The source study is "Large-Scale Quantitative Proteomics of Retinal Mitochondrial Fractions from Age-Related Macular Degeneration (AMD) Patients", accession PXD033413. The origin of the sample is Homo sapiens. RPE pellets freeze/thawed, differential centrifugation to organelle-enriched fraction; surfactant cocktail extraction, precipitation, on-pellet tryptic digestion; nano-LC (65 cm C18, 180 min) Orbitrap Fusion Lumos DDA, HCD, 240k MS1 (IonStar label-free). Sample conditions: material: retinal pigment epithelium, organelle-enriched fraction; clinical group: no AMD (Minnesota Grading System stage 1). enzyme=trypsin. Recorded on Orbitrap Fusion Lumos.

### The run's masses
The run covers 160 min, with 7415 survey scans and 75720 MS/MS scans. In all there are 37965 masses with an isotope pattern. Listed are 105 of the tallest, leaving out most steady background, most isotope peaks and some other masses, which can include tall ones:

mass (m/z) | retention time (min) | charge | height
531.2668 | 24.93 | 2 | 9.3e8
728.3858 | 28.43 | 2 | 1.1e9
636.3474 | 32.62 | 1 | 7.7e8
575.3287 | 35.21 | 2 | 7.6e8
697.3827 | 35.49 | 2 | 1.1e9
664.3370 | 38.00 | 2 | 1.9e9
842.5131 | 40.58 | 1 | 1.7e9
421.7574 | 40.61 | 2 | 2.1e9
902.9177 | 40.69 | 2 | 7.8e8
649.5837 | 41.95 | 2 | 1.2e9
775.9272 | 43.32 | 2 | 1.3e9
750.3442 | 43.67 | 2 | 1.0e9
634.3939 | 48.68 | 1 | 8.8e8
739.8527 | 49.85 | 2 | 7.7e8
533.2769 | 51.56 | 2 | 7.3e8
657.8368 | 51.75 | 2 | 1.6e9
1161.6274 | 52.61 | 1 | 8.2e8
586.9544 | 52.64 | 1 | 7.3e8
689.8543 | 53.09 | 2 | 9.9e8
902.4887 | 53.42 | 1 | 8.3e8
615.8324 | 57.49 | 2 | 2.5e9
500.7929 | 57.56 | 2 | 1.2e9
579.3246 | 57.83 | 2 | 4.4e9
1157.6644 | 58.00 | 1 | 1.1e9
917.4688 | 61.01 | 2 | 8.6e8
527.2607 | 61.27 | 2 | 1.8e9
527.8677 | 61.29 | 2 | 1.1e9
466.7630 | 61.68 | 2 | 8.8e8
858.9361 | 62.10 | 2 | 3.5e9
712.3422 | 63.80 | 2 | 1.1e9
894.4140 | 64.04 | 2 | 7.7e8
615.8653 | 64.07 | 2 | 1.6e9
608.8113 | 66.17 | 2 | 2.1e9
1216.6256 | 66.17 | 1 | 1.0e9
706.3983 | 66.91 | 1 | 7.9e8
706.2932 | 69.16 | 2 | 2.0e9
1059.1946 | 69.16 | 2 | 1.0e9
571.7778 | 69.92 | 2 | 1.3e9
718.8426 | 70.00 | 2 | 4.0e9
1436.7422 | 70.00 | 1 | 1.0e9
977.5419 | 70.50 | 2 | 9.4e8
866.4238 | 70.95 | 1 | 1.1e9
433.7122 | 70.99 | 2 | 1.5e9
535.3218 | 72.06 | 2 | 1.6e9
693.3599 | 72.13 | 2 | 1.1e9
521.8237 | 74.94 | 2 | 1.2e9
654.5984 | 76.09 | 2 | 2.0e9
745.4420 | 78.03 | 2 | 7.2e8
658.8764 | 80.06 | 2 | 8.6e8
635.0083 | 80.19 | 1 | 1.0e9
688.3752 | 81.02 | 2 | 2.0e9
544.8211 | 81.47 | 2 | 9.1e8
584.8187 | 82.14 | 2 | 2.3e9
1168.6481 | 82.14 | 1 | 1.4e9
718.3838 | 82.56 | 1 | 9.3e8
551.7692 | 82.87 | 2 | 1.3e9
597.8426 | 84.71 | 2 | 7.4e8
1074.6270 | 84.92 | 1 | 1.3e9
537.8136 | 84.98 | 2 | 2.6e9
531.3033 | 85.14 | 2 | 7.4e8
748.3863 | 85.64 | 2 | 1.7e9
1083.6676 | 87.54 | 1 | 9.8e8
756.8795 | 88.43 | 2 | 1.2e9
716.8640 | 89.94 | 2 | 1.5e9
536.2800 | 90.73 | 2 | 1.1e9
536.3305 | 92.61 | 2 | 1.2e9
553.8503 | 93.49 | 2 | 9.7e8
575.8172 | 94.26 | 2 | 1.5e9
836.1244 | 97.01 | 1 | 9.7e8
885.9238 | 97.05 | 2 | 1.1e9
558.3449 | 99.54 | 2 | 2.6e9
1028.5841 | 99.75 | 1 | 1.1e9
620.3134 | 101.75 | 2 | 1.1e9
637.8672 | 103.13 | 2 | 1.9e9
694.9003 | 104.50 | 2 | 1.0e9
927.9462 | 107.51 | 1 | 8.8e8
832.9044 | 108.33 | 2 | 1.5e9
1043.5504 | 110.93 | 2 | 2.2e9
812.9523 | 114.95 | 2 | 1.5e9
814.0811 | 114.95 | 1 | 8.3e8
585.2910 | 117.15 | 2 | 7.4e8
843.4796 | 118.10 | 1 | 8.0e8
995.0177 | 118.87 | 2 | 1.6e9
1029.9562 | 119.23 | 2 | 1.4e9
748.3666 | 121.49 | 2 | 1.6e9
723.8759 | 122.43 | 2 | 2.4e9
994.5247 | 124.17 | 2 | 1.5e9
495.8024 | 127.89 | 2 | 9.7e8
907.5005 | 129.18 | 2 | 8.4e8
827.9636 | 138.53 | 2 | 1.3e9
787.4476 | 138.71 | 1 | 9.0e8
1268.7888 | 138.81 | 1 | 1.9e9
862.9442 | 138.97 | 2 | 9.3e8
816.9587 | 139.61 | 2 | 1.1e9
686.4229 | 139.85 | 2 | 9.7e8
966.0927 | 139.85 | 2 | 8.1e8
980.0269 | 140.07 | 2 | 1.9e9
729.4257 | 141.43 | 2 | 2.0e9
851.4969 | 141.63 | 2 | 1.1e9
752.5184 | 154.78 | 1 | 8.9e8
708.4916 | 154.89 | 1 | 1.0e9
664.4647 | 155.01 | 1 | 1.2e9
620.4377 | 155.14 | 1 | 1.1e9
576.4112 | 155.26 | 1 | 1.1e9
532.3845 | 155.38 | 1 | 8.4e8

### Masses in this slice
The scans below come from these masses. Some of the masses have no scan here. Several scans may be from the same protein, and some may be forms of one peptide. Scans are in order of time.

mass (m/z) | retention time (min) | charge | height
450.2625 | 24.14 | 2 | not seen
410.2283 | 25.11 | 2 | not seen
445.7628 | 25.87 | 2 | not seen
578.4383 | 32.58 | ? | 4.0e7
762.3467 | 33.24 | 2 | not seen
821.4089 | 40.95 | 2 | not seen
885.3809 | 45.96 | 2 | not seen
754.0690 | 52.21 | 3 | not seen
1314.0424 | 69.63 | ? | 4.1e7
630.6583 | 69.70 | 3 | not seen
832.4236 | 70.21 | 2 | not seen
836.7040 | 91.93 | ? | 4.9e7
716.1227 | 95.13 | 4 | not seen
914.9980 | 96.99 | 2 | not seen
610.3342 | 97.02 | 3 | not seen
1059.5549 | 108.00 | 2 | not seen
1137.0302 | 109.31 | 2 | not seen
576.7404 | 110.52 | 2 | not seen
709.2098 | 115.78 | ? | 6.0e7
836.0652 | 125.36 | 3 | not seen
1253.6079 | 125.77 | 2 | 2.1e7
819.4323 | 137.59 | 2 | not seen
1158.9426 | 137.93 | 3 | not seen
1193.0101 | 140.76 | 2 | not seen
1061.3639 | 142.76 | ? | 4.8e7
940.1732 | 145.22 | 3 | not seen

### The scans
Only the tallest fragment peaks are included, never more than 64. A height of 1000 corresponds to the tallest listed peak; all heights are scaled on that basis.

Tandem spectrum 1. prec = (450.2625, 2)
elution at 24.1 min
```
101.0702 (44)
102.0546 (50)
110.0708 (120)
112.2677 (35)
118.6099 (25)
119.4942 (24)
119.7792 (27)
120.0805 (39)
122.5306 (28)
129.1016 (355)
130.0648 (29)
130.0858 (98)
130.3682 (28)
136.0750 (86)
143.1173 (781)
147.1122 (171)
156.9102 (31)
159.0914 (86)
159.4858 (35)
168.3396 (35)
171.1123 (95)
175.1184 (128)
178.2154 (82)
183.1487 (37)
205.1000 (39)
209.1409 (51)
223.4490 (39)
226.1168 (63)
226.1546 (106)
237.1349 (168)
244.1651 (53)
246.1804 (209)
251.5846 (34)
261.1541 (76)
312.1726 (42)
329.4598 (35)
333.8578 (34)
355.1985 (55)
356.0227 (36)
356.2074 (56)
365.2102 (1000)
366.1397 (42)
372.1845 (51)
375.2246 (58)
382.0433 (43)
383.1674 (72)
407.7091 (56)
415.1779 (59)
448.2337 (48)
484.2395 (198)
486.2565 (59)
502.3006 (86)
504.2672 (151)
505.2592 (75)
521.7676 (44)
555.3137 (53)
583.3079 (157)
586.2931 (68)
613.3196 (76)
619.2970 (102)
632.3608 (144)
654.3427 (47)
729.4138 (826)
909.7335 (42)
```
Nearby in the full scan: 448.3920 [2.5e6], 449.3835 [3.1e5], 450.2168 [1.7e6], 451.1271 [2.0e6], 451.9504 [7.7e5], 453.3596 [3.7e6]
Interpreted peaks: 147.1122 -> y1 +K, 246.1804 -> y2 +V, 375.2246 -> y3 +E, 504.2672 -> y4 +E, 632.3608 -> y5 +K, 729.4138 -> y6 +P, 365.2102 -> y6++, 171.1123 -> b2 +GI, 654.3427 -> b6, 129.1016 -> y1-H2O, 130.0858 -> y1-NH3, 486.2565 -> y4-H2O, 356.2074 -> y6-H2O++, 143.1173 -> a2, 226.1546 -> int PK, 355.1985 -> int PKE, 484.2395 -> int PKEE, 583.3079 -> int PKEEV, 102.0546 -> imm. E
Candidates:
1. GIPKEEVK - confident
Source protein: Acetyl-CoA acetyltransferase, mitochondrial (ACAT1, P24752)

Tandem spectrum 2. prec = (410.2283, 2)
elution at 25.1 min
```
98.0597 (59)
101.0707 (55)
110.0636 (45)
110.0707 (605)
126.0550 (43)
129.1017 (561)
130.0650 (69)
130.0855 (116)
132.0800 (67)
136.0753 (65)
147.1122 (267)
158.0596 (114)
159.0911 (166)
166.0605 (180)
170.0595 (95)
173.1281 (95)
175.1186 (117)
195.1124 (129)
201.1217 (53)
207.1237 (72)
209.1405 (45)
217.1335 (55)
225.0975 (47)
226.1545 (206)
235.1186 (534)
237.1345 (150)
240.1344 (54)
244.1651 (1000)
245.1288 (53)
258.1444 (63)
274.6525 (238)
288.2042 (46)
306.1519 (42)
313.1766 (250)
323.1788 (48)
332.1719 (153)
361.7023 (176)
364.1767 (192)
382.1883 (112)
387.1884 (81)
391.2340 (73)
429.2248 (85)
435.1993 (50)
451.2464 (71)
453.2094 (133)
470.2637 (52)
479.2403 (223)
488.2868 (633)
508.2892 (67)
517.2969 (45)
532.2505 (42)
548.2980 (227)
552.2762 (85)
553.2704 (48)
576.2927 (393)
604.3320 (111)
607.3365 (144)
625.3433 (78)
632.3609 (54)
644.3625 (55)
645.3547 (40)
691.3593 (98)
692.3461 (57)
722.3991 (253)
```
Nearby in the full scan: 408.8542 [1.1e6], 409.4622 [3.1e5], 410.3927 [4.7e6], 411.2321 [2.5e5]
Interpreted peaks: 147.1122 -> y1 +K, 244.1651 -> y2 +P, 391.2340 -> y3 +F, 488.2868 -> y4 +P, 625.3433 -> y5 +H, 313.1766 -> y5++, 722.3991 -> y6 +P, 361.7023 -> y6++, 195.1124 -> b2 +PP, 332.1719 -> b3 +H, 429.2248 -> b4 +P, 576.2927 -> b5 +F, 129.1017 -> y1-H2O, 130.0855 -> y1-NH3, 226.1545 -> y2-H2O, 548.2980 -> a5, 207.1237 -> int PH-CO, 217.1335 -> int PF-CO, 235.1186 -> int PH, 245.1288 -> int PF, 382.1883 -> int HPF, 479.2403 -> int PHPF, 110.0707 -> imm. H
Candidates:
1. PPHPFPK - confident
Source protein: H(+)/Cl(-) exchange transporter 7 (CLCN7, P51798)

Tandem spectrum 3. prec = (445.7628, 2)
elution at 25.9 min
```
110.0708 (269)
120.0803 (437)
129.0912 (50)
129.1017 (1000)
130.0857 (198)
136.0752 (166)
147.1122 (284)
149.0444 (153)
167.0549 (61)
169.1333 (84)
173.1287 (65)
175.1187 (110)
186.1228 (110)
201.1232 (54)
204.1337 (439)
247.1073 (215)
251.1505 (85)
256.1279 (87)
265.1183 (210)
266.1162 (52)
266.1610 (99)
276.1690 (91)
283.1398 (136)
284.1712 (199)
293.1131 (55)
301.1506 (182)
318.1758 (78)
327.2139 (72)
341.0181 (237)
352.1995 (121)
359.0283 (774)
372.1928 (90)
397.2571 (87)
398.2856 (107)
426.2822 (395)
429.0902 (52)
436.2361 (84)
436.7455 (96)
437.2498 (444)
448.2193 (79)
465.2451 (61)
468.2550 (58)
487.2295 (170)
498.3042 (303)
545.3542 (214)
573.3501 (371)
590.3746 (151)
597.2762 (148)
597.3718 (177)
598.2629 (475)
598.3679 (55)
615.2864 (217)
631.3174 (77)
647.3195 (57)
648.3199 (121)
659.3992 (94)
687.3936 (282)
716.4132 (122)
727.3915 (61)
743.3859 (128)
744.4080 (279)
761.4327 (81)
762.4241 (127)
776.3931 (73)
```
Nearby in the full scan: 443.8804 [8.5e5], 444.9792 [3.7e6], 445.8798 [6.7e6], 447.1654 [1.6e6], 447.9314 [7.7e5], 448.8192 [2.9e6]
Interpreted peaks: 147.1122 -> y1 +K, 204.1337 -> y2 +G, 318.1758 -> y3 +N, 465.2451 -> y4 +F, 327.2139 -> b3 +RVA, 426.2822 -> b4 +V, 573.3501 -> b5 +F, 687.3936 -> b6 +N, 744.4080 -> b7 +G, 129.1017 -> y1-H2O, 130.0857 -> y1-NH3, 186.1228 -> y2-H2O, 301.1506 -> y3-NH3, 448.2193 -> y4-NH3, 727.3915 -> b7-NH3, 398.2856 -> a4, 545.3542 -> a5, 659.3992 -> a6, 437.2498 -> p-NH3++, 120.0803 -> imm. F
Candidates:
1. RVAVFNGK - confident
Source protein: Organic anion transporter 3 (SLC22A8, Q8TCC7)

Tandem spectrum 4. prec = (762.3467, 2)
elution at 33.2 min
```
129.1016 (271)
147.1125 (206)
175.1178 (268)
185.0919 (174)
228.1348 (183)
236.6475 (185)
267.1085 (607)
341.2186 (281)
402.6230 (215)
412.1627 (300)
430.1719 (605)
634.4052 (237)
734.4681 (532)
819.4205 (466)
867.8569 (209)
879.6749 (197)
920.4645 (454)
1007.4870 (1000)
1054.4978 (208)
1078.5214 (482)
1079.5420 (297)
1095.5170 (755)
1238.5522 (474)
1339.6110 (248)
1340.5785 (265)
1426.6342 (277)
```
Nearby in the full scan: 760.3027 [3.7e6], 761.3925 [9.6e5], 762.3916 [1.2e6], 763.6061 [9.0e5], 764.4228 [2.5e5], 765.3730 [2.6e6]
Interpreted peaks: 175.1178 -> y1 +R, 819.4205 -> y7, 920.4645 -> y8 +T, 1007.4870 -> y9 +S, 1078.5214 -> y10 +A, 1238.5522 -> y11 +C(cam), 1339.6110 -> y12 +T, 1426.6342 -> y13 +S, 185.0919 -> b2 +PS, 228.1348 -> int VQ
Candidates:
1. PSTC(cam)ASTGSVQWSR - confident
Source protein: Disintegrin and metalloproteinase domain-containing protein 10 (ADAM10, O14672)

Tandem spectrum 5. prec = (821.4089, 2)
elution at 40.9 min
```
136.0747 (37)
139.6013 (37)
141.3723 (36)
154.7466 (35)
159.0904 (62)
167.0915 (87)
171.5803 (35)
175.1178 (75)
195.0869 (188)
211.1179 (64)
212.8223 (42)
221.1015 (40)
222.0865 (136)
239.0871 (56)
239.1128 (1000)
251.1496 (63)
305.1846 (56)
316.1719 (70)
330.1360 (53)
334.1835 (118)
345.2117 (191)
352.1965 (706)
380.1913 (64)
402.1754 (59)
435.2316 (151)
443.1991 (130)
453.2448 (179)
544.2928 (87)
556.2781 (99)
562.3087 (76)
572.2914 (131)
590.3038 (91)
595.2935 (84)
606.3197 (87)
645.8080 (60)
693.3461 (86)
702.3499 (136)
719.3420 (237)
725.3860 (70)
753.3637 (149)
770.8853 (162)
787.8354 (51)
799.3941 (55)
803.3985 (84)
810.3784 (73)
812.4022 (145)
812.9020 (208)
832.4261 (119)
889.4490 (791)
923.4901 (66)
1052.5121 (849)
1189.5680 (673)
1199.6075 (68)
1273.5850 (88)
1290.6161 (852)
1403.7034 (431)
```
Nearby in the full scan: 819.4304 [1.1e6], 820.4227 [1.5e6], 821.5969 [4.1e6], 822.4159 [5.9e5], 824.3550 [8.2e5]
Interpreted peaks: 175.1178 -> y1 +R, 443.1991 -> y4 +GD(-h2o)N, 556.2781 -> y5 +L, 719.3420 -> y6 +Y, 832.4261 -> y7 +I, 889.4490 -> y8 +G, 1052.5121 -> y9 +Y, 1189.5680 -> y10 +H, 595.2935 -> y10++, 1290.6161 -> y11 +T, 645.8080 -> y11++, 1403.7034 -> y12 +L, 702.3499 -> y12++, 770.8853 -> y13++ +H, 239.1128 -> b2 +TH, 352.1965 -> b3 +L, 453.2448 -> b4 +T, 590.3038 -> b5 +H, 753.3637 -> b6 +Y, 810.3784 -> b7 +G, 1199.6075 -> b10 +IYL, 1273.5850 -> y11-NH3, 693.3461 -> y12-H2O++, 221.1015 -> b2-H2O, 334.1835 -> b3-H2O, 435.2316 -> b4-H2O, 572.2914 -> b5-H2O, 211.1179 -> a2, 562.3087 -> a5, 812.4022 -> p-H2O++, 812.9020 -> p-NH3++, 251.1496 -> int HL, 402.1754 -> int THY, 136.0747 -> imm. Y
Candidates:
1. THLTHYGIYLGD(-h2o)NR - fairly confident
Source protein: Lecithin retinol acyltransferase (LRAT, O95237)

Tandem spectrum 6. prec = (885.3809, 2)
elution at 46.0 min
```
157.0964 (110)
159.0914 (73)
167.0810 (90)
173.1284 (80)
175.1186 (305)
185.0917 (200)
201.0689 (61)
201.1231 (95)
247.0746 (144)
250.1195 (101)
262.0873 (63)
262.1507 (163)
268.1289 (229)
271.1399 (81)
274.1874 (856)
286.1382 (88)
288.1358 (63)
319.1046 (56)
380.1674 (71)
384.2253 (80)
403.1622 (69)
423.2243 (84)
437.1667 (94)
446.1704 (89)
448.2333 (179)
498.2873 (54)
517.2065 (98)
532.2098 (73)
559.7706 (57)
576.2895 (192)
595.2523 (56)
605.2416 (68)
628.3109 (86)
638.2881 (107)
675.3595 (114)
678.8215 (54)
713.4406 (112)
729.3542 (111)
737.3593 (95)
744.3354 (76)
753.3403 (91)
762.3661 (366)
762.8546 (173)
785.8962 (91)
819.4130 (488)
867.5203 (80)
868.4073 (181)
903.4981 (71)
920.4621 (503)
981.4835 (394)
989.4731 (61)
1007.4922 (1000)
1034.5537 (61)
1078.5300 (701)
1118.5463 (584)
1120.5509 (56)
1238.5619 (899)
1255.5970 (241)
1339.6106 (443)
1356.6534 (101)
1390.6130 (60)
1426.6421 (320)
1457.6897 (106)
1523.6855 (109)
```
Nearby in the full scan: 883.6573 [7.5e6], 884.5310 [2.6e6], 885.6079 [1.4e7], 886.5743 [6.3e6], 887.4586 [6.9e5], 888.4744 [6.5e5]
Relative to scan 4, this peptide measures about 246.07 Da heavier. The peaks in common include scan 4's y1, y7, y8, y9, y10, y11, y12 and y13.
Interpreted peaks: 175.1186 -> y1 +R, 262.1507 -> y2 +S, 448.2333 -> y3 +W, 576.2895 -> y4 +Q, 675.3595 -> y5 +V, 819.4130 -> y7 +GS, 920.4621 -> y8 +T, 1007.4922 -> y9 +S, 1078.5300 -> y10 +A, 1238.5619 -> y11 +C(cam), 1339.6106 -> y12 +T, 1426.6421 -> y13 +S, 1523.6855 -> y14 +P, 247.0746 -> b2 +MD, 532.2098 -> b5 +PST, 753.3403 -> y14-H2O++, 157.0964 -> int PS-CO, 167.0810 -> int PS-H2O, 185.0917 -> int PS, 262.0873 -> int TC(cam), 268.1289 -> int PST-H2O, 286.1382 -> int PST, 446.1704 -> int PSTC(cam), 517.2065 -> int PSTC(cam)A, 159.0914 -> imm. W
Candidates:
1. MDPSTC(cam)ASTGSVQWSR - confident
Source protein: Disintegrin and metalloproteinase domain-containing protein 10 (ADAM10, O14672)
Likely interfering peptide: SLITTHHLMVYGNER/2 at m/z 885.95, with 201.1231 -> b2, 638.2881 -> y5, 737.3593 -> y6, 981.4835 -> y8, 1034.5537 -> b9, 1118.5463 -> y9, 1255.5970 -> y10, 1356.6534 -> y11, 1457.6897 -> y12

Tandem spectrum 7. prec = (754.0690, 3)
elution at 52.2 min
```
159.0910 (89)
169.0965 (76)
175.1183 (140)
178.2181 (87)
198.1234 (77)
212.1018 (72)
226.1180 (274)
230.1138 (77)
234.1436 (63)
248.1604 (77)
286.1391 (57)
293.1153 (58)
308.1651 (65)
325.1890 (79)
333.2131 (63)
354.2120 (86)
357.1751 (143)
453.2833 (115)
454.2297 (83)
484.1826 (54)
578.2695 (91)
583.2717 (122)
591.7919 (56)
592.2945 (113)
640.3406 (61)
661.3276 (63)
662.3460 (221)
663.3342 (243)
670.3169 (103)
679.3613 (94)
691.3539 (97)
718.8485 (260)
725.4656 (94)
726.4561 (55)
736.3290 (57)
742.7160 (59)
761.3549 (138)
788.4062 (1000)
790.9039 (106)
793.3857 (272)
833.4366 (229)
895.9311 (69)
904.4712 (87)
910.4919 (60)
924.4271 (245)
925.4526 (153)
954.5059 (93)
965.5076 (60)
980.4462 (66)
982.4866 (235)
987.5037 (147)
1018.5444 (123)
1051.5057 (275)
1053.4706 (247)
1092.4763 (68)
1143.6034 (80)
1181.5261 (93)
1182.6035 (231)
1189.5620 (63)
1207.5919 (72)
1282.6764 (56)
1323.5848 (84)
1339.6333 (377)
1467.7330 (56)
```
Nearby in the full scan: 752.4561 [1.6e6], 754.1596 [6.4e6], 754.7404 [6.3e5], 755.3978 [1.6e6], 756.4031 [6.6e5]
Interpreted peaks: 175.1183 -> y1 +R, 578.2695 -> y6, 691.3539 -> y7 +I, 788.4062 -> y8 +P, 982.4866 -> y10 +GH, 1182.6035 -> y12 +SL, 790.9039 -> y17++, 904.4712 -> y19++ +NI, 226.1180 -> b2 +PQ, 354.2120 -> b3 +K, 453.2833 -> b4 +V, 454.2297 -> y9-H2O++, 169.0965 -> b3-NH3++, 198.1234 -> a2
Candidates:
1. PQKVNINGGAVSLGHPIGMSGAR - confident
Source protein: Acetyl-CoA acetyltransferase, mitochondrial (ACAT1, P24752)

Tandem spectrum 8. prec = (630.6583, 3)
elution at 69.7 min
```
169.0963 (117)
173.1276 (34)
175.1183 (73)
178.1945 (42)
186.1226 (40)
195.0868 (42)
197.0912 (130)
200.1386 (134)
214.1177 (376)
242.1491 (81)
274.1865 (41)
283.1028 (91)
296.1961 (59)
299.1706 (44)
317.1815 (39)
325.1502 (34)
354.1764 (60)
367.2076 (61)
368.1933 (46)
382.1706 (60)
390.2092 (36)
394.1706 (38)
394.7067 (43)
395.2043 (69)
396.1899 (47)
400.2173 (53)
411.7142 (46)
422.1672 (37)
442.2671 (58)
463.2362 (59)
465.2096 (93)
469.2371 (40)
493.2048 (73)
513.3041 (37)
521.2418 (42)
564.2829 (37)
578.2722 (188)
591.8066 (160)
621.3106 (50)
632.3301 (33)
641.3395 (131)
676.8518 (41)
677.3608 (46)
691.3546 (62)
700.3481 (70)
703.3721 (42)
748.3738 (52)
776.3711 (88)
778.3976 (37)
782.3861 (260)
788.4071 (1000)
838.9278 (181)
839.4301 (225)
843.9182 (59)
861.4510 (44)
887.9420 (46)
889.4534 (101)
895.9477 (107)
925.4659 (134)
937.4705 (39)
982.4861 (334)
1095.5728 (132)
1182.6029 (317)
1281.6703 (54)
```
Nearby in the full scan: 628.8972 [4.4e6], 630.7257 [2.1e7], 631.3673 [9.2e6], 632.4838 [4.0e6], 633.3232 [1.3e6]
Against scan 7, this peptide measures about 370.23 Da lighter. Shared peaks include scan 7's y1, y6, y7, y8, y10 and y12.
Interpreted peaks: 175.1183 -> y1 +R, 390.2092 -> y4 +SGA, 578.2722 -> y6 +GM, 691.3546 -> y7 +I, 788.4071 -> y8 +P, 394.7067 -> y8++, 925.4659 -> y9 +H, 463.2362 -> y9++, 982.4861 -> y10 +G, 1095.5728 -> y11 +L, 1182.6029 -> y12 +S, 591.8066 -> y12++, 1281.6703 -> y13 +V, 641.3395 -> y13++, 676.8518 -> y14++ +A, 782.3861 -> y17++ +N(-nh3)GG, 838.9278 -> y18++ +I, 895.9477 -> y19++ +N, 214.1177 -> b2 +VN, 632.3301 -> y13-H2O++, 197.0912 -> b2-NH3, 186.1226 -> a2, 195.0868 -> int GH, 283.1028 -> int N(-nh3)GGA, 325.1502 -> int NIN(-nh3), 382.1706 -> int NIN(-nh3)G, 395.2043 -> int SLGH, 839.4301 -> y18++ iso1
Candidates:
1. VNIN(-nh3)GGAVSLGHPIGMSGAR - leaning
Source protein: Acetyl-CoA acetyltransferase, mitochondrial (ACAT1, P24752), if the peptide is right

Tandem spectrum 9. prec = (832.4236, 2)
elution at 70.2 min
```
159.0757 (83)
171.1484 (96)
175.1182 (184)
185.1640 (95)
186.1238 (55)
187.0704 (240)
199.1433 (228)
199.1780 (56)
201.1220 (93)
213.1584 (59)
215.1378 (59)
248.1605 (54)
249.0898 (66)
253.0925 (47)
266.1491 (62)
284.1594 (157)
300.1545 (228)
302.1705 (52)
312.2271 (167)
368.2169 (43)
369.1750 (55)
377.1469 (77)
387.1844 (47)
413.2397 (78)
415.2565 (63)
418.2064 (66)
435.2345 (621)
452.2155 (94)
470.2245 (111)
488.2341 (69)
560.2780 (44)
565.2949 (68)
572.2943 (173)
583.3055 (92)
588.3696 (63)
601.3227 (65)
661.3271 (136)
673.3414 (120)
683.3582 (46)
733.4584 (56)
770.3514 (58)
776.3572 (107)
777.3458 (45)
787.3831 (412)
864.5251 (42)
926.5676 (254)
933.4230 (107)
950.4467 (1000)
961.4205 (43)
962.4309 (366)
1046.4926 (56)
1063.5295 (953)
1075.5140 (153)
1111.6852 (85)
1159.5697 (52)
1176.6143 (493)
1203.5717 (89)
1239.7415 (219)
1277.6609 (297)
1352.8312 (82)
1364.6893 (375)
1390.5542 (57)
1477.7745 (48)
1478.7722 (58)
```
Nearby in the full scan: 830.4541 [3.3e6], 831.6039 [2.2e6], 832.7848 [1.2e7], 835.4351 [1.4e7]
Interpreted peaks: 175.1182 -> y1 +R, 435.2345 -> y3 +PY, 572.2943 -> y4 +H, 673.3414 -> y5 +T, 787.3831 -> y6 +N, 950.4467 -> y7 +Y, 1063.5295 -> y8 +L, 1176.6143 -> y9 +L, 1277.6609 -> y10 +T, 1364.6893 -> y11 +S, 1477.7745 -> y12 +L, 187.0704 -> b2 +GE, 300.1545 -> b3 +L, 387.1844 -> b4 +S, 488.2341 -> b5 +T, 601.3227 -> b6 +L, 418.2064 -> y3-NH3, 770.3514 -> y6-NH3, 933.4230 -> y7-NH3, 369.1750 -> b4-H2O, 470.2245 -> b5-H2O, 583.3055 -> b6-H2O, 159.0757 -> a2, 201.1220 -> int LS, 215.1378 -> int TL, 284.1594 -> int LST-H2O, 302.1705 -> int LST, 415.2565 -> int LSTL, 1478.7722 -> y12 iso1
Candidates:
1. GELSTLLYNTHPYR - confident
Source protein: GPI-anchor transamidase component PIGT (PIGT, Q969N2)

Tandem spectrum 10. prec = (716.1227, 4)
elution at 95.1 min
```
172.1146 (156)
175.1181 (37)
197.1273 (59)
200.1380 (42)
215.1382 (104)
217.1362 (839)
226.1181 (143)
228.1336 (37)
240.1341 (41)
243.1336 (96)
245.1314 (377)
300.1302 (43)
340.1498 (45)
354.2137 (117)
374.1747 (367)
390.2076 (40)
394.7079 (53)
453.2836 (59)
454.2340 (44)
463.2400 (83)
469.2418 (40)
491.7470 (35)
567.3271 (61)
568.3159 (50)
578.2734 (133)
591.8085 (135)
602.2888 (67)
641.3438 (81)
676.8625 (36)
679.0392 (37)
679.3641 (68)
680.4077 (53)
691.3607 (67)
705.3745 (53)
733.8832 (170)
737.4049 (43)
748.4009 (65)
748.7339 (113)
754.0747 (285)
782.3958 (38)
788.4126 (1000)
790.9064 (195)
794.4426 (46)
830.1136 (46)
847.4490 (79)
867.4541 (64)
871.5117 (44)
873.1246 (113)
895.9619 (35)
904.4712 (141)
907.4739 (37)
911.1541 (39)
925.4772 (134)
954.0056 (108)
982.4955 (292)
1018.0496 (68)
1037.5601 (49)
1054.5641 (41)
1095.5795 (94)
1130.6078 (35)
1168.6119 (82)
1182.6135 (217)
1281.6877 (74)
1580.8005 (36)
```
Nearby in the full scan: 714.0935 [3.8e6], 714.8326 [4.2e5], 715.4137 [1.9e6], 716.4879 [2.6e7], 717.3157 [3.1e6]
Against scan 7, the neutral mass is about 601.28 Da heavier. Recurring here: scan 7's y1, y6, y7, y8, y10, y12 and y19++. Moved by the same mass: that scan's b4 to 1054.5641 (b9 here).
Interpreted peaks: 175.1181 -> y1 +R, 390.2076 -> y4 +SGA, 578.2734 -> y6 +GM, 691.3607 -> y7 +I, 788.4126 -> y8 +P, 394.7079 -> y8++, 925.4772 -> y9 +H, 463.2400 -> y9++, 982.4955 -> y10 +G, 491.7470 -> y10++, 1095.5795 -> y11 +L, 1182.6135 -> y12 +S, 591.8085 -> y12++, 676.8625 -> y14++ +AV, 705.3745 -> y15++ +G, 733.8832 -> y16++ +G, 847.4490 -> y18++ +IN, 904.4712 -> y19++ +N, 954.0056 -> y20++ +V, 1018.0496 -> y21++ +K, 679.0392 -> y21+++, 1130.6078 -> y23++ +PQ, 754.0747 -> y23+++, 830.1136 -> y25+++ +ID, 873.1246 -> y26+++ +E, 245.1314 -> b2 +ML, 374.1747 -> b3 +E, 602.2888 -> b5 +ID, 1054.5641 -> b9, 1168.6119 -> b10 +N, 1281.6877 -> b11 +I, 641.3438 -> b11++, 1580.8005 -> b15, 790.9064 -> b15++, 1037.5601 -> b20++, 907.4739 -> y9-H2O, 454.2340 -> y9-H2O++, 895.9619 -> y19-NH3++, 782.3958 -> b15-NH3++, 217.1362 -> a2, 215.1382 -> int LE-CO, 226.1181 -> int PQ, 228.1336 -> int NI, 243.1336 -> int LE, 300.1302 -> int NGGA, 354.2137 -> int PQK, 453.2836 -> int PQKV, 469.2418 -> int DPQK, 567.3271 -> int PQKVN, 680.4077 -> int PQKVNI
Candidates:
1. MLEIDPQKVNINGGAVSLGHPIGMSGAR - confident
Source protein: Acetyl-CoA acetyltransferase, mitochondrial (ACAT1, P24752)

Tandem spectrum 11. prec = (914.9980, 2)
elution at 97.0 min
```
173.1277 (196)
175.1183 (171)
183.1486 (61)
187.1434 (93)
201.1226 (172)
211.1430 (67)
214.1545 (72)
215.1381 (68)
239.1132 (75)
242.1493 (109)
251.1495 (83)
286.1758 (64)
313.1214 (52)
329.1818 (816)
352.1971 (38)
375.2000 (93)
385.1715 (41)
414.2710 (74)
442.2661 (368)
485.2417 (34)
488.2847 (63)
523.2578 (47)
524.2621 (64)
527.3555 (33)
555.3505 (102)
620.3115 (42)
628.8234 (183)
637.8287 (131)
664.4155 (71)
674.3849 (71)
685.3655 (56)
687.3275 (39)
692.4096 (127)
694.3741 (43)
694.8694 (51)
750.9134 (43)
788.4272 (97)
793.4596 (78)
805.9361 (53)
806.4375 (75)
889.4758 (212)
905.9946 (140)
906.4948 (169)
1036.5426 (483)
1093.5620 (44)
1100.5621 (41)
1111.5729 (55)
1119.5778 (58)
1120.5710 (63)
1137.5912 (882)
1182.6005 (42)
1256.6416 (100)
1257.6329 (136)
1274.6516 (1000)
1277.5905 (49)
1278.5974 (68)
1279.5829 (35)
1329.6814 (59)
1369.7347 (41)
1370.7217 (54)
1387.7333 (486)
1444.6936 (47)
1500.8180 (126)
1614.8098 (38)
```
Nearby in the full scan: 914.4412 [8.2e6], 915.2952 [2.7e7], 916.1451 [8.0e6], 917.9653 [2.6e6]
Interpreted peaks: 175.1183 -> y1 +R, 375.2000 -> y3 +AE, 488.2847 -> y4 +I, 674.3849 -> y6 +SV, 788.4272 -> y7 +N, 889.4758 -> y8 +T, 1036.5426 -> y9 +F, 1137.5912 -> y10 +T, 1274.6516 -> y11 +H, 637.8287 -> y11++, 1387.7333 -> y12 +L, 694.3741 -> y12++, 1500.8180 -> y13 +I, 750.9134 -> y13++, 201.1226 -> b2 +SL, 329.1818 -> b3 +Q, 442.2661 -> b4 +I, 555.3505 -> b5 +L, 692.4096 -> b6 +H, 793.4596 -> b7 +T, 1119.5778 -> y10-H2O, 1120.5710 -> y10-NH3, 1256.6416 -> y11-H2O, 1257.6329 -> y11-NH3, 628.8234 -> y11-H2O++, 1369.7347 -> y12-H2O, 685.3655 -> y12-H2O++, 805.9361 -> y14-H2O++, 173.1277 -> a2, 414.2710 -> a4, 527.3555 -> a5, 664.4155 -> a6, 905.9946 -> p-H2O++, 906.4948 -> p-NH3++, 214.1545 -> int LQ-CO, 239.1132 -> int HT, 242.1493 -> int LQ, 251.1495 -> int LH, 352.1971 -> int LHT, 694.8694 -> y12++ iso1, 806.4375 -> y14-H2O++ iso1
Candidates:
1. SLQILHTFTNSVIAER - confident
Source protein: Cytochrome P450 4V2 (CYP4V2, Q6ZWL3)

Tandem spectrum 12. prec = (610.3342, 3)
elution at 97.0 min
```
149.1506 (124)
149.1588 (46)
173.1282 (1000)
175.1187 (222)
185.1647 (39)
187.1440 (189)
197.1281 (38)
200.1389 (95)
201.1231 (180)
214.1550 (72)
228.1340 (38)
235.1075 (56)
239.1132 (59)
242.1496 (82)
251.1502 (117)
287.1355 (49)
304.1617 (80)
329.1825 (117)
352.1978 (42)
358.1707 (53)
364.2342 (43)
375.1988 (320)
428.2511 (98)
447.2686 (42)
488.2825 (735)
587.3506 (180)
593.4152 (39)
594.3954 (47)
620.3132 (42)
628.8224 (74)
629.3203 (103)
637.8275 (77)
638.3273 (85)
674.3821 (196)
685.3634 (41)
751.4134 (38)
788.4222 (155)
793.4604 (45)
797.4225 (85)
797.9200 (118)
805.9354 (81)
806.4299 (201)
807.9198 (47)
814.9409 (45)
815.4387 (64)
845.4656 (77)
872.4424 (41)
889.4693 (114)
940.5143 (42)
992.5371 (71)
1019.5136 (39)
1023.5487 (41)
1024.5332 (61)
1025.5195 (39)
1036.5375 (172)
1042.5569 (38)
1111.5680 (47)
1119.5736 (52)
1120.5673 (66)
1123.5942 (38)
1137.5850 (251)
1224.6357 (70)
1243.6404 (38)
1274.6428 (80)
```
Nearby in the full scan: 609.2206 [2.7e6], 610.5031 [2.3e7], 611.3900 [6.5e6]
The same neutral mass as scan 11, at another charge and at about the same time. The peaks in common include scan 11's y4, y6, y7, y8, y9, y10, y11 and y11++.
Interpreted peaks: 175.1187 -> y1 +R, 304.1617 -> y2 +E, 375.1988 -> y3 +A, 488.2825 -> y4 +I, 587.3506 -> y5 +V, 674.3821 -> y6 +S, 788.4222 -> y7 +N, 889.4693 -> y8 +T, 1036.5375 -> y9 +F, 1137.5850 -> y10 +T, 1274.6428 -> y11 +H, 637.8275 -> y11++, 814.9409 -> y14++ +QIL, 201.1231 -> b2 +SL, 329.1825 -> b3 +Q, 793.4604 -> b7, 940.5143 -> b8 +F, 287.1355 -> y2-NH3, 358.1707 -> y3-NH3, 872.4424 -> y8-NH3, 1019.5136 -> y9-NH3, 1119.5736 -> y10-H2O, 1120.5673 -> y10-NH3, 628.8224 -> y11-H2O++, 629.3203 -> y11-NH3++, 685.3634 -> y12-H2O++, 805.9354 -> y14-H2O++, 806.4299 -> y14-NH3++, 1023.5487 -> b9-H2O, 1024.5332 -> b9-NH3, 1224.6357 -> b11-H2O, 173.1282 -> a2, 214.1550 -> int LQ-CO, 239.1132 -> int HT, 242.1496 -> int LQ, 251.1502 -> int LH, 352.1978 -> int LHT, 364.2342 -> int ILH, 638.3273 -> y11++ iso1, 815.4387 -> y14++ iso1
Candidates:
1. SLQILHTFTNSVIAER - confident
Source protein: Cytochrome P450 4V2 (CYP4V2, Q6ZWL3)

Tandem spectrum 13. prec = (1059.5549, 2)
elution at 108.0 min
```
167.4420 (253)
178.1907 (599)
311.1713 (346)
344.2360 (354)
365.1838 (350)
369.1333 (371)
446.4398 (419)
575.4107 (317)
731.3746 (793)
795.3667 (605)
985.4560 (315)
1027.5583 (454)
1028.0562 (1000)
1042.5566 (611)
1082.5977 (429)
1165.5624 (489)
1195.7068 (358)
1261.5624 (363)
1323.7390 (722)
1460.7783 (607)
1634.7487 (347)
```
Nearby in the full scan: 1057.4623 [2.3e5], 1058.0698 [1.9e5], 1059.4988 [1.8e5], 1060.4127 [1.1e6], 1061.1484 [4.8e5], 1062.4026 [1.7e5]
Interpreted peaks: 365.1838 -> y3 +AM(ox)K, 795.3667 -> y7, 1082.5977 -> b11, 1323.7390 -> b13 +LQ, 731.3746 -> y7-CH4SO, 1027.5583 -> p-CH4SO++, 311.1713 -> int PNV, 1028.0562 -> p-CH4SO++ iso1
Candidates:
1. KGPNVVGPYGLLQPFADAM(ox)K - tentative
Source protein: NADH-ubiquinone oxidoreductase chain 1 (MT-ND1, P03886), if the peptide is right

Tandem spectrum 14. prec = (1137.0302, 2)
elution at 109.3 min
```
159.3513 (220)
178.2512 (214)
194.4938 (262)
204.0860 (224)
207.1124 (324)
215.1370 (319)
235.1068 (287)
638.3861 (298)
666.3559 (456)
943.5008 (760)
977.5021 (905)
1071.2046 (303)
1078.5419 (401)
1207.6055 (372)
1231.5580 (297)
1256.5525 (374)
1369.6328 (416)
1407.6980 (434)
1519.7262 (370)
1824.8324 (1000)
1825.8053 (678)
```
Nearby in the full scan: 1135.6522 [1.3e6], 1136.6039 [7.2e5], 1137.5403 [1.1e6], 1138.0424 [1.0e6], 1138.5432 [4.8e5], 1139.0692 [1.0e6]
Interpreted peaks: 666.3559 -> y5, 977.5021 -> y8 +PVD, 1078.5419 -> y9 +T, 1207.6055 -> y10 +E, 1407.6980 -> y12 +SL, 1824.8324 -> y15 +PC(cam)C(cam), 235.1068 -> b2 +SF, 207.1124 -> a2, 215.1370 -> int LT
Candidates:
1. SFLTPC(cam)C(cam)SLETPVDSQLYR - fairly confident
Source protein: FAST kinase domain-containing protein 3, mitochondrial (FASTKD3, Q14CZ7)

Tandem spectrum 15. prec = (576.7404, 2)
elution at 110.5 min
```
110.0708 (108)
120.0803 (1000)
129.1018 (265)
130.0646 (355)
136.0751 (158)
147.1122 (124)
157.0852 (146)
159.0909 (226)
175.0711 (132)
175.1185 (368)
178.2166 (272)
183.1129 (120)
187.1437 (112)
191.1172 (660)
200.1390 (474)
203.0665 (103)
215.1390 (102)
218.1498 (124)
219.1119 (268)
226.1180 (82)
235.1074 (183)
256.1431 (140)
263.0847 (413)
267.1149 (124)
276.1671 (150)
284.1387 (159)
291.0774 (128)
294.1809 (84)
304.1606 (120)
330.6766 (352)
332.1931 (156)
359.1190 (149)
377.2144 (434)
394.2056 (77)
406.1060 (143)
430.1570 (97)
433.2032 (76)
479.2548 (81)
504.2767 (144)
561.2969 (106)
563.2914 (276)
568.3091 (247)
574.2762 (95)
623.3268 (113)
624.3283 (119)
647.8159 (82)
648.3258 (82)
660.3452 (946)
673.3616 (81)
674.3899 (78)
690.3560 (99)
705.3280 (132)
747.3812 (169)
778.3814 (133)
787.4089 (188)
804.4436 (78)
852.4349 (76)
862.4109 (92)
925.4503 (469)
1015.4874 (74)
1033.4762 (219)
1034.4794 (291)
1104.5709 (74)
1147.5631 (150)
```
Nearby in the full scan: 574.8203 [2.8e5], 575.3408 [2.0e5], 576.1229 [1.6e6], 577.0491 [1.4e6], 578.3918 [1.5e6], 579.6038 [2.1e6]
Interpreted peaks: 175.1185 -> y1 +R, 276.1671 -> y2 +T, 377.2144 -> y3 +T, 563.2914 -> y4 +W, 660.3452 -> y5 +P, 330.6766 -> y5++, 747.3812 -> y6 +S, 862.4109 -> y7 +D, 291.0774 -> b2 +C(pyrocam)F, 406.1060 -> b3 +D, 263.0847 -> a2, 120.0803 -> imm. F, 159.0909 -> imm. W
Candidates:
1. C(pyrocam)FDSPWTTR - leaning
Source protein: Volume-regulated anion channel subunit LRRC8A (LRRC8A, Q8IWT6) (or a close relative), if the peptide is right

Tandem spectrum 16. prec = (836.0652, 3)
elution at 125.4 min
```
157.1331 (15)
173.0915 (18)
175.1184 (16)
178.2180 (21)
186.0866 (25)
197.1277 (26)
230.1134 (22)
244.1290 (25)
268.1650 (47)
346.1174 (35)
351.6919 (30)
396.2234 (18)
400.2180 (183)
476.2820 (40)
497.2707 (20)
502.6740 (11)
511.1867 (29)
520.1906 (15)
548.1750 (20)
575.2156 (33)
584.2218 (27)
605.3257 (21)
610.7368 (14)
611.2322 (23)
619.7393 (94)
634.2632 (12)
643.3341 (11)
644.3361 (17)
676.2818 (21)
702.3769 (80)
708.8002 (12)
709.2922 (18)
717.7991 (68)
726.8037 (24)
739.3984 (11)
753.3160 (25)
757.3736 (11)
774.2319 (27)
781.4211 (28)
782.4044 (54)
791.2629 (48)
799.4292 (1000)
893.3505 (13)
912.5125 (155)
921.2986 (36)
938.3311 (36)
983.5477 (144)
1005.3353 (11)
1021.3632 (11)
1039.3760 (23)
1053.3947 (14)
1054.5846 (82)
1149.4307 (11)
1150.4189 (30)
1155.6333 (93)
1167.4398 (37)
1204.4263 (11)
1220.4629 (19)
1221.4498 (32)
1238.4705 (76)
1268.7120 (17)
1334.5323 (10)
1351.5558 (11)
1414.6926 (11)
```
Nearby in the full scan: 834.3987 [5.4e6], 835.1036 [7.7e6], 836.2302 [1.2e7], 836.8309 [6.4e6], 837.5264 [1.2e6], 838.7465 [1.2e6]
Interpreted peaks: 175.1184 -> y1 +R, 476.2820 -> y4 +SLT, 605.3257 -> y5 +E, 702.3769 -> y6 +P, 351.6919 -> y6++, 799.4292 -> y7 +P, 400.2180 -> y7++, 912.5125 -> y8 +I, 983.5477 -> y9 +A, 1054.5846 -> y10 +A, 1155.6333 -> y11 +T, 1268.7120 -> y12 +L, 186.0866 -> b2 +AN, 346.1174 -> b3 +C(cam), 548.1750 -> b5 +SD, 791.2629 -> b7 +NE, 938.3311 -> b8 +F, 1039.3760 -> b9 +T, 1167.4398 -> b10 +Q, 1238.4705 -> b11 +A, 1351.5558 -> b12 +L, 781.4211 -> y7-H2O, 782.4044 -> y7-NH3, 774.2319 -> b7-NH3, 921.2986 -> b8-NH3, 1021.3632 -> b9-H2O, 1149.4307 -> b10-H2O, 1220.4629 -> b11-H2O, 1221.4498 -> b11-NH3, 1334.5323 -> b12-NH3, 173.0915 -> int TA, 230.1134 -> int TQ, 244.1290 -> int TAA
Candidates:
1. ANC(cam)SDNEFTQALTAAIPPESLTR - confident
Source protein: MICOS complex subunit MIC60 (IMMT, Q16891)

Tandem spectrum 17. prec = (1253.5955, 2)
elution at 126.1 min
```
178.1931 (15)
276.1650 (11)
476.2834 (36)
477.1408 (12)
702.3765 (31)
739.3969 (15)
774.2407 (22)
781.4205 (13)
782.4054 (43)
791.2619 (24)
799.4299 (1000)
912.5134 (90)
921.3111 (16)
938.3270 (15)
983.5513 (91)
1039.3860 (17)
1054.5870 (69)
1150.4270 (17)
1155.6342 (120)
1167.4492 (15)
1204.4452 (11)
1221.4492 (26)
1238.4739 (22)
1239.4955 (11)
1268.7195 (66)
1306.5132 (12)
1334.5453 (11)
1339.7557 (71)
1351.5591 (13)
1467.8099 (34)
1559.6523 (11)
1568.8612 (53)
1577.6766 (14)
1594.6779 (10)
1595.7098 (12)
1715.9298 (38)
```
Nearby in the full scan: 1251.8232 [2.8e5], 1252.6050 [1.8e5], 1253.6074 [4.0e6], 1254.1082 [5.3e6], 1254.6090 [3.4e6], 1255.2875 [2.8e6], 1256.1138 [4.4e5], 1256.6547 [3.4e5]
Same neutral mass as scan 16, in a different charge state. The peaks in common include that scan's y4, y6, y7, y8, y9, y10, y11 and y12.
Interpreted peaks: 276.1650 -> y2 +TR, 476.2834 -> y4 +SL, 702.3765 -> y6 +PE, 799.4299 -> y7 +P, 912.5134 -> y8 +I, 983.5513 -> y9 +A, 1054.5870 -> y10 +A, 1155.6342 -> y11 +T, 1268.7195 -> y12 +L, 1339.7557 -> y13 +A, 1467.8099 -> y14 +Q, 1568.8612 -> y15 +T, 1715.9298 -> y16 +F, 791.2619 -> b7, 938.3270 -> b8 +F, 1039.3860 -> b9 +T, 1238.4739 -> b11 +QA, 1351.5591 -> b12 +L, 1594.6779 -> b15 +TAA, 781.4205 -> y7-H2O, 782.4054 -> y7-NH3, 774.2407 -> b7-NH3, 921.3111 -> b8-NH3, 1221.4492 -> b11-NH3, 477.1408 -> int NC(cam)SD
Candidates:
1. ANC(cam)SDNEFTQALTAAIPPESLTR - confident
Source protein: MICOS complex subunit MIC60 (IMMT, Q16891)

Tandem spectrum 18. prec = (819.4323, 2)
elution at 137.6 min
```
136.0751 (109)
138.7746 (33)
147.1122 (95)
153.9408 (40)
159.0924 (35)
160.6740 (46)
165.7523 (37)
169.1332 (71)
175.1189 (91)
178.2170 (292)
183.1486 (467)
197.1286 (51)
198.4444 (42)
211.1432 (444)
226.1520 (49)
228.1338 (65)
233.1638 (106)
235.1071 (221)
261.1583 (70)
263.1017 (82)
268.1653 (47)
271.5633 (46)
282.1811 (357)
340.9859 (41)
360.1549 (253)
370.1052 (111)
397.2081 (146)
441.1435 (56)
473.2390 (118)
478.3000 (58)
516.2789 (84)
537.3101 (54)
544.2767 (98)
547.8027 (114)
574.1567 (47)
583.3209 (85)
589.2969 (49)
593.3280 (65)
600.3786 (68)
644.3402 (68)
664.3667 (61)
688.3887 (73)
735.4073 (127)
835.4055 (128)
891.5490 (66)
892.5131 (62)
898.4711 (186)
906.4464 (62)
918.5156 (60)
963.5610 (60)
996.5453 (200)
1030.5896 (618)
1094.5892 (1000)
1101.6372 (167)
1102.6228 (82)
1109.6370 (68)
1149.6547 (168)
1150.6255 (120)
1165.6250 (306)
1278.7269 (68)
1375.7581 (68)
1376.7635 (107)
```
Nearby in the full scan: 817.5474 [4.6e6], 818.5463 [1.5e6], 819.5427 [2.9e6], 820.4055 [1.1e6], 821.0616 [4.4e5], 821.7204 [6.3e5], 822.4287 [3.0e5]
Interpreted peaks: 147.1122 -> y1 +K, 593.3280 -> y5, 664.3667 -> y6 +A, 735.4073 -> y7 +A, 898.4711 -> y8 +Y, 1094.5892 -> y10 +PV, 547.8027 -> y10++, 1165.6250 -> y11 +A, 583.3209 -> y11++, 1278.7269 -> y12 +I, 1375.7581 -> y13 +P, 688.3887 -> y13++, 263.1017 -> b2 +DF, 360.1549 -> b3 +P, 473.2390 -> b4 +I, 544.2767 -> b5 +A, 1030.5896 -> y10-CH4SO, 235.1071 -> a2, 516.2789 -> a5, 268.1653 -> int APV, 282.1811 -> int PIA, 478.3000 -> int PIAPV, 589.2969 -> int PVYAAS, 136.0751 -> imm. Y, 1376.7635 -> y13 iso1
Candidates:
1. DFPIAPVYAASM(ox)VLK - confident
Source protein: Acetyl-CoA acetyltransferase, mitochondrial (ACAT1, P24752)

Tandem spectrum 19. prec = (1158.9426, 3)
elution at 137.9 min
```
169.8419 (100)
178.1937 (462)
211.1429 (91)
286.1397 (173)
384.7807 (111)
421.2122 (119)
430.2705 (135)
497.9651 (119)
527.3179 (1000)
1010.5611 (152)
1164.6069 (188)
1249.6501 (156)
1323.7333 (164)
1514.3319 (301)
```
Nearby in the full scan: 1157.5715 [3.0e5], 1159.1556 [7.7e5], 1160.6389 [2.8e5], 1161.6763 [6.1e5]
Interpreted peaks: 430.2705 -> y4, 527.3179 -> y5 +P, 286.1397 -> b3 +N(deam)GI
Candidates:
1. N(deam)GIYPLTAFGLPRPQQPQQEEVTSPVVPPSVK - tentative
2. NGIYPLTAFGLPRPQ(deam)QPQQEEVTSPVVPPSVK - doubtful
The doubt is over which residue is modified.
Source protein: Nuclear receptor-binding protein (NRBP1, Q9UHY1), if the peptide is right

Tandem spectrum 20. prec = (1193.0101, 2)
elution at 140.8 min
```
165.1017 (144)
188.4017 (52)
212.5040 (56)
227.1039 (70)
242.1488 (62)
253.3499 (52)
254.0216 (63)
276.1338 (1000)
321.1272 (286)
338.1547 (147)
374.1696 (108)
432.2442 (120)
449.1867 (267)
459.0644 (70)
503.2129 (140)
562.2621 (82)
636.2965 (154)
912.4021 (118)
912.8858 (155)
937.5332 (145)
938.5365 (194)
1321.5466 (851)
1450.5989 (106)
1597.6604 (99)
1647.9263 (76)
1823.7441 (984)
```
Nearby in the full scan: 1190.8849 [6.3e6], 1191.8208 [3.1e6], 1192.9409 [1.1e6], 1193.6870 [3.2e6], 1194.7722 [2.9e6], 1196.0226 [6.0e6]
Interpreted peaks: 636.2965 -> y6, 1321.5466 -> y12, 1450.5989 -> y13 +E, 1597.6604 -> y14 +F, 1823.7441 -> y16 +PE, 321.1272 -> b2 +(ac)-MF, 449.1867 -> b3 +Q, 562.2621 -> b4 +I, 227.1039 -> int PE, 242.1488 -> int QI, 276.1338 -> int FQ, 374.1696 -> int PEF, 503.2129 -> int PEFE
Candidates:
1. (ac)-MFQIPEFEPSEQEDSSSAER - fairly confident
Source protein: Bcl2-associated agonist of cell death (BAD, Q92934)

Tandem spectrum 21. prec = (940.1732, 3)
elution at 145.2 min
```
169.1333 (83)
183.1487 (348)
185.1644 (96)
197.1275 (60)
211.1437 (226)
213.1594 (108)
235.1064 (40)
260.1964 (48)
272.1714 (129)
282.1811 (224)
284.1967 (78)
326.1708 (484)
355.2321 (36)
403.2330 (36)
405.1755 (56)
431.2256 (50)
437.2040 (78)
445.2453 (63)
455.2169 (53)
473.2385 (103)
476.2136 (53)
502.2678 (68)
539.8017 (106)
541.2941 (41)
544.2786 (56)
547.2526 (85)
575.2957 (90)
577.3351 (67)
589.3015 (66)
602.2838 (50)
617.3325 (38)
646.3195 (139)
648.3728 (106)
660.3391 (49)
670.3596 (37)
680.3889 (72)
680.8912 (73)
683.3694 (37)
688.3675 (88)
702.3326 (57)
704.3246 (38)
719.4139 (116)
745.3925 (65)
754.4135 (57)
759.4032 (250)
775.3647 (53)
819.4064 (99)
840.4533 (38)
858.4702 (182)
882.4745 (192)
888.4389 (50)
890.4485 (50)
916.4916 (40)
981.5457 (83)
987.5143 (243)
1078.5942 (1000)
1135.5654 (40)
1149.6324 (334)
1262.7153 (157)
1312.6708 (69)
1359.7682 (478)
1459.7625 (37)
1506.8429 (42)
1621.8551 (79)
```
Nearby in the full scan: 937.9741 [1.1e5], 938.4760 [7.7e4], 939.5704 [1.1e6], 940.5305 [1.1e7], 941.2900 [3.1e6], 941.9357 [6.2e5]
Interpreted peaks: 260.1964 -> y2 +LK, 577.3351 -> y5 +SMV, 648.3728 -> y6 +A, 719.4139 -> y7 +A, 882.4745 -> y8 +Y, 981.5457 -> y9 +V, 1078.5942 -> y10 +P, 539.8017 -> y10++, 1149.6324 -> y11 +A, 1262.7153 -> y12 +I, 1359.7682 -> y13 +P, 680.3889 -> y13++, 1506.8429 -> y14 +F, 1621.8551 -> y15 +D, 213.1594 -> b2 +IV, 284.1967 -> b3 +A, 617.3325 -> b6 +FAD, 688.3675 -> b7 +A, 759.4032 -> b8 +A, 858.4702 -> b9 +V, 987.5143 -> b10 +E, 1312.6708 -> b13 +PID, 670.3596 -> b7-H2O, 840.4533 -> b9-H2O, 185.1644 -> a2, 169.1333 -> int PV-CO, 183.1487 -> int PI-CO, 197.1275 -> int PV, 211.1437 -> int PI, 235.1064 -> int YA, 282.1811 -> int PIA, 326.1708 -> int VEP, 405.1755 -> int AFAD, 431.2256 -> int APVY, 473.2385 -> int PIDF, 502.2678 -> int PVYAA, 589.3015 -> int PVYAAS, 680.8912 -> y13++ iso1
Candidates:
1. IVAFADAAVEPIDFPIAPVYAASMVLK - confident
Source protein: Acetyl-CoA acetyltransferase, mitochondrial (ACAT1, P24752)

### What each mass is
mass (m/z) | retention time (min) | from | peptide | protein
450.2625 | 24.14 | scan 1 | GIPKEEVK | ACAT1
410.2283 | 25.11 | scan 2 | PPHPFPK | CLCN7
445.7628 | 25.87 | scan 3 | RVAVFNGK | SLC22A8
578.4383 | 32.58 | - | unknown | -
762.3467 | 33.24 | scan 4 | PSTC(cam)ASTGSVQWSR | ADAM10
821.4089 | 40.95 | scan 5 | THLTHYGIYLGD(-h2o)NR | LRAT
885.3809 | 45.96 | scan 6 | MDPSTC(cam)ASTGSVQWSR | ADAM10
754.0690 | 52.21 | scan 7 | PQKVNINGGAVSLGHPIGMSGAR | ACAT1
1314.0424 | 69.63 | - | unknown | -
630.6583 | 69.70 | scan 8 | VNIN(-nh3)GGAVSLGHPIGMSGAR (uncertain) | ACAT1, if the peptide is right
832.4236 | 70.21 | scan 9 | GELSTLLYNTHPYR | PIGT
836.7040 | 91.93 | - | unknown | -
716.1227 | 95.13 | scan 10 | MLEIDPQKVNINGGAVSLGHPIGMSGAR | ACAT1
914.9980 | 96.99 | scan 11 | SLQILHTFTNSVIAER | CYP4V2
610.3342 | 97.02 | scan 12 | SLQILHTFTNSVIAER | CYP4V2
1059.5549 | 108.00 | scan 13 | KGPNVVGPYGLLQPFADAM(ox)K (uncertain) | MT-ND1, if the peptide is right
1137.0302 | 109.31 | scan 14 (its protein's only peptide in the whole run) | SFLTPC(cam)C(cam)SLETPVDSQLYR | FASTKD3 (rests on one peptide)
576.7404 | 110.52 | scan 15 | C(pyrocam)FDSPWTTR (uncertain) | LRRC8A (or a close relative), if the peptide is right
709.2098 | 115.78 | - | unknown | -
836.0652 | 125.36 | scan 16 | ANC(cam)SDNEFTQALTAAIPPESLTR | IMMT
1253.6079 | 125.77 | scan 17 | ANC(cam)SDNEFTQALTAAIPPESLTR | IMMT
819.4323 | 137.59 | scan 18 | DFPIAPVYAASM(ox)VLK | ACAT1
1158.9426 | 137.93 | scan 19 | N(deam)GIYPLTAFGLPRPQQPQQEEVTSPVVPPSVK (only a guess) | NRBP1, if the peptide is right
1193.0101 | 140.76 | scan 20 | (ac)-MFQIPEFEPSEQEDSSSAER | BAD
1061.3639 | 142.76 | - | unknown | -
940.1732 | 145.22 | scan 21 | IVAFADAAVEPIDFPIAPVYAASMVLK | ACAT1

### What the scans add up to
- Scans 1, 7, 10, 18 and 21: 5 peptides of Acetyl-CoA acetyltransferase, mitochondrial (ACAT1, P24752). These scans cover residues 80-87, 312-338 and 366-393 of its 427 residues. Scan 8 may belong here too.
- Scans 4 and 6: 2 peptides of Disintegrin and metalloproteinase domain-containing protein 10 (ADAM10, O14672). These scans cover residues 602-617 of its 748 residues.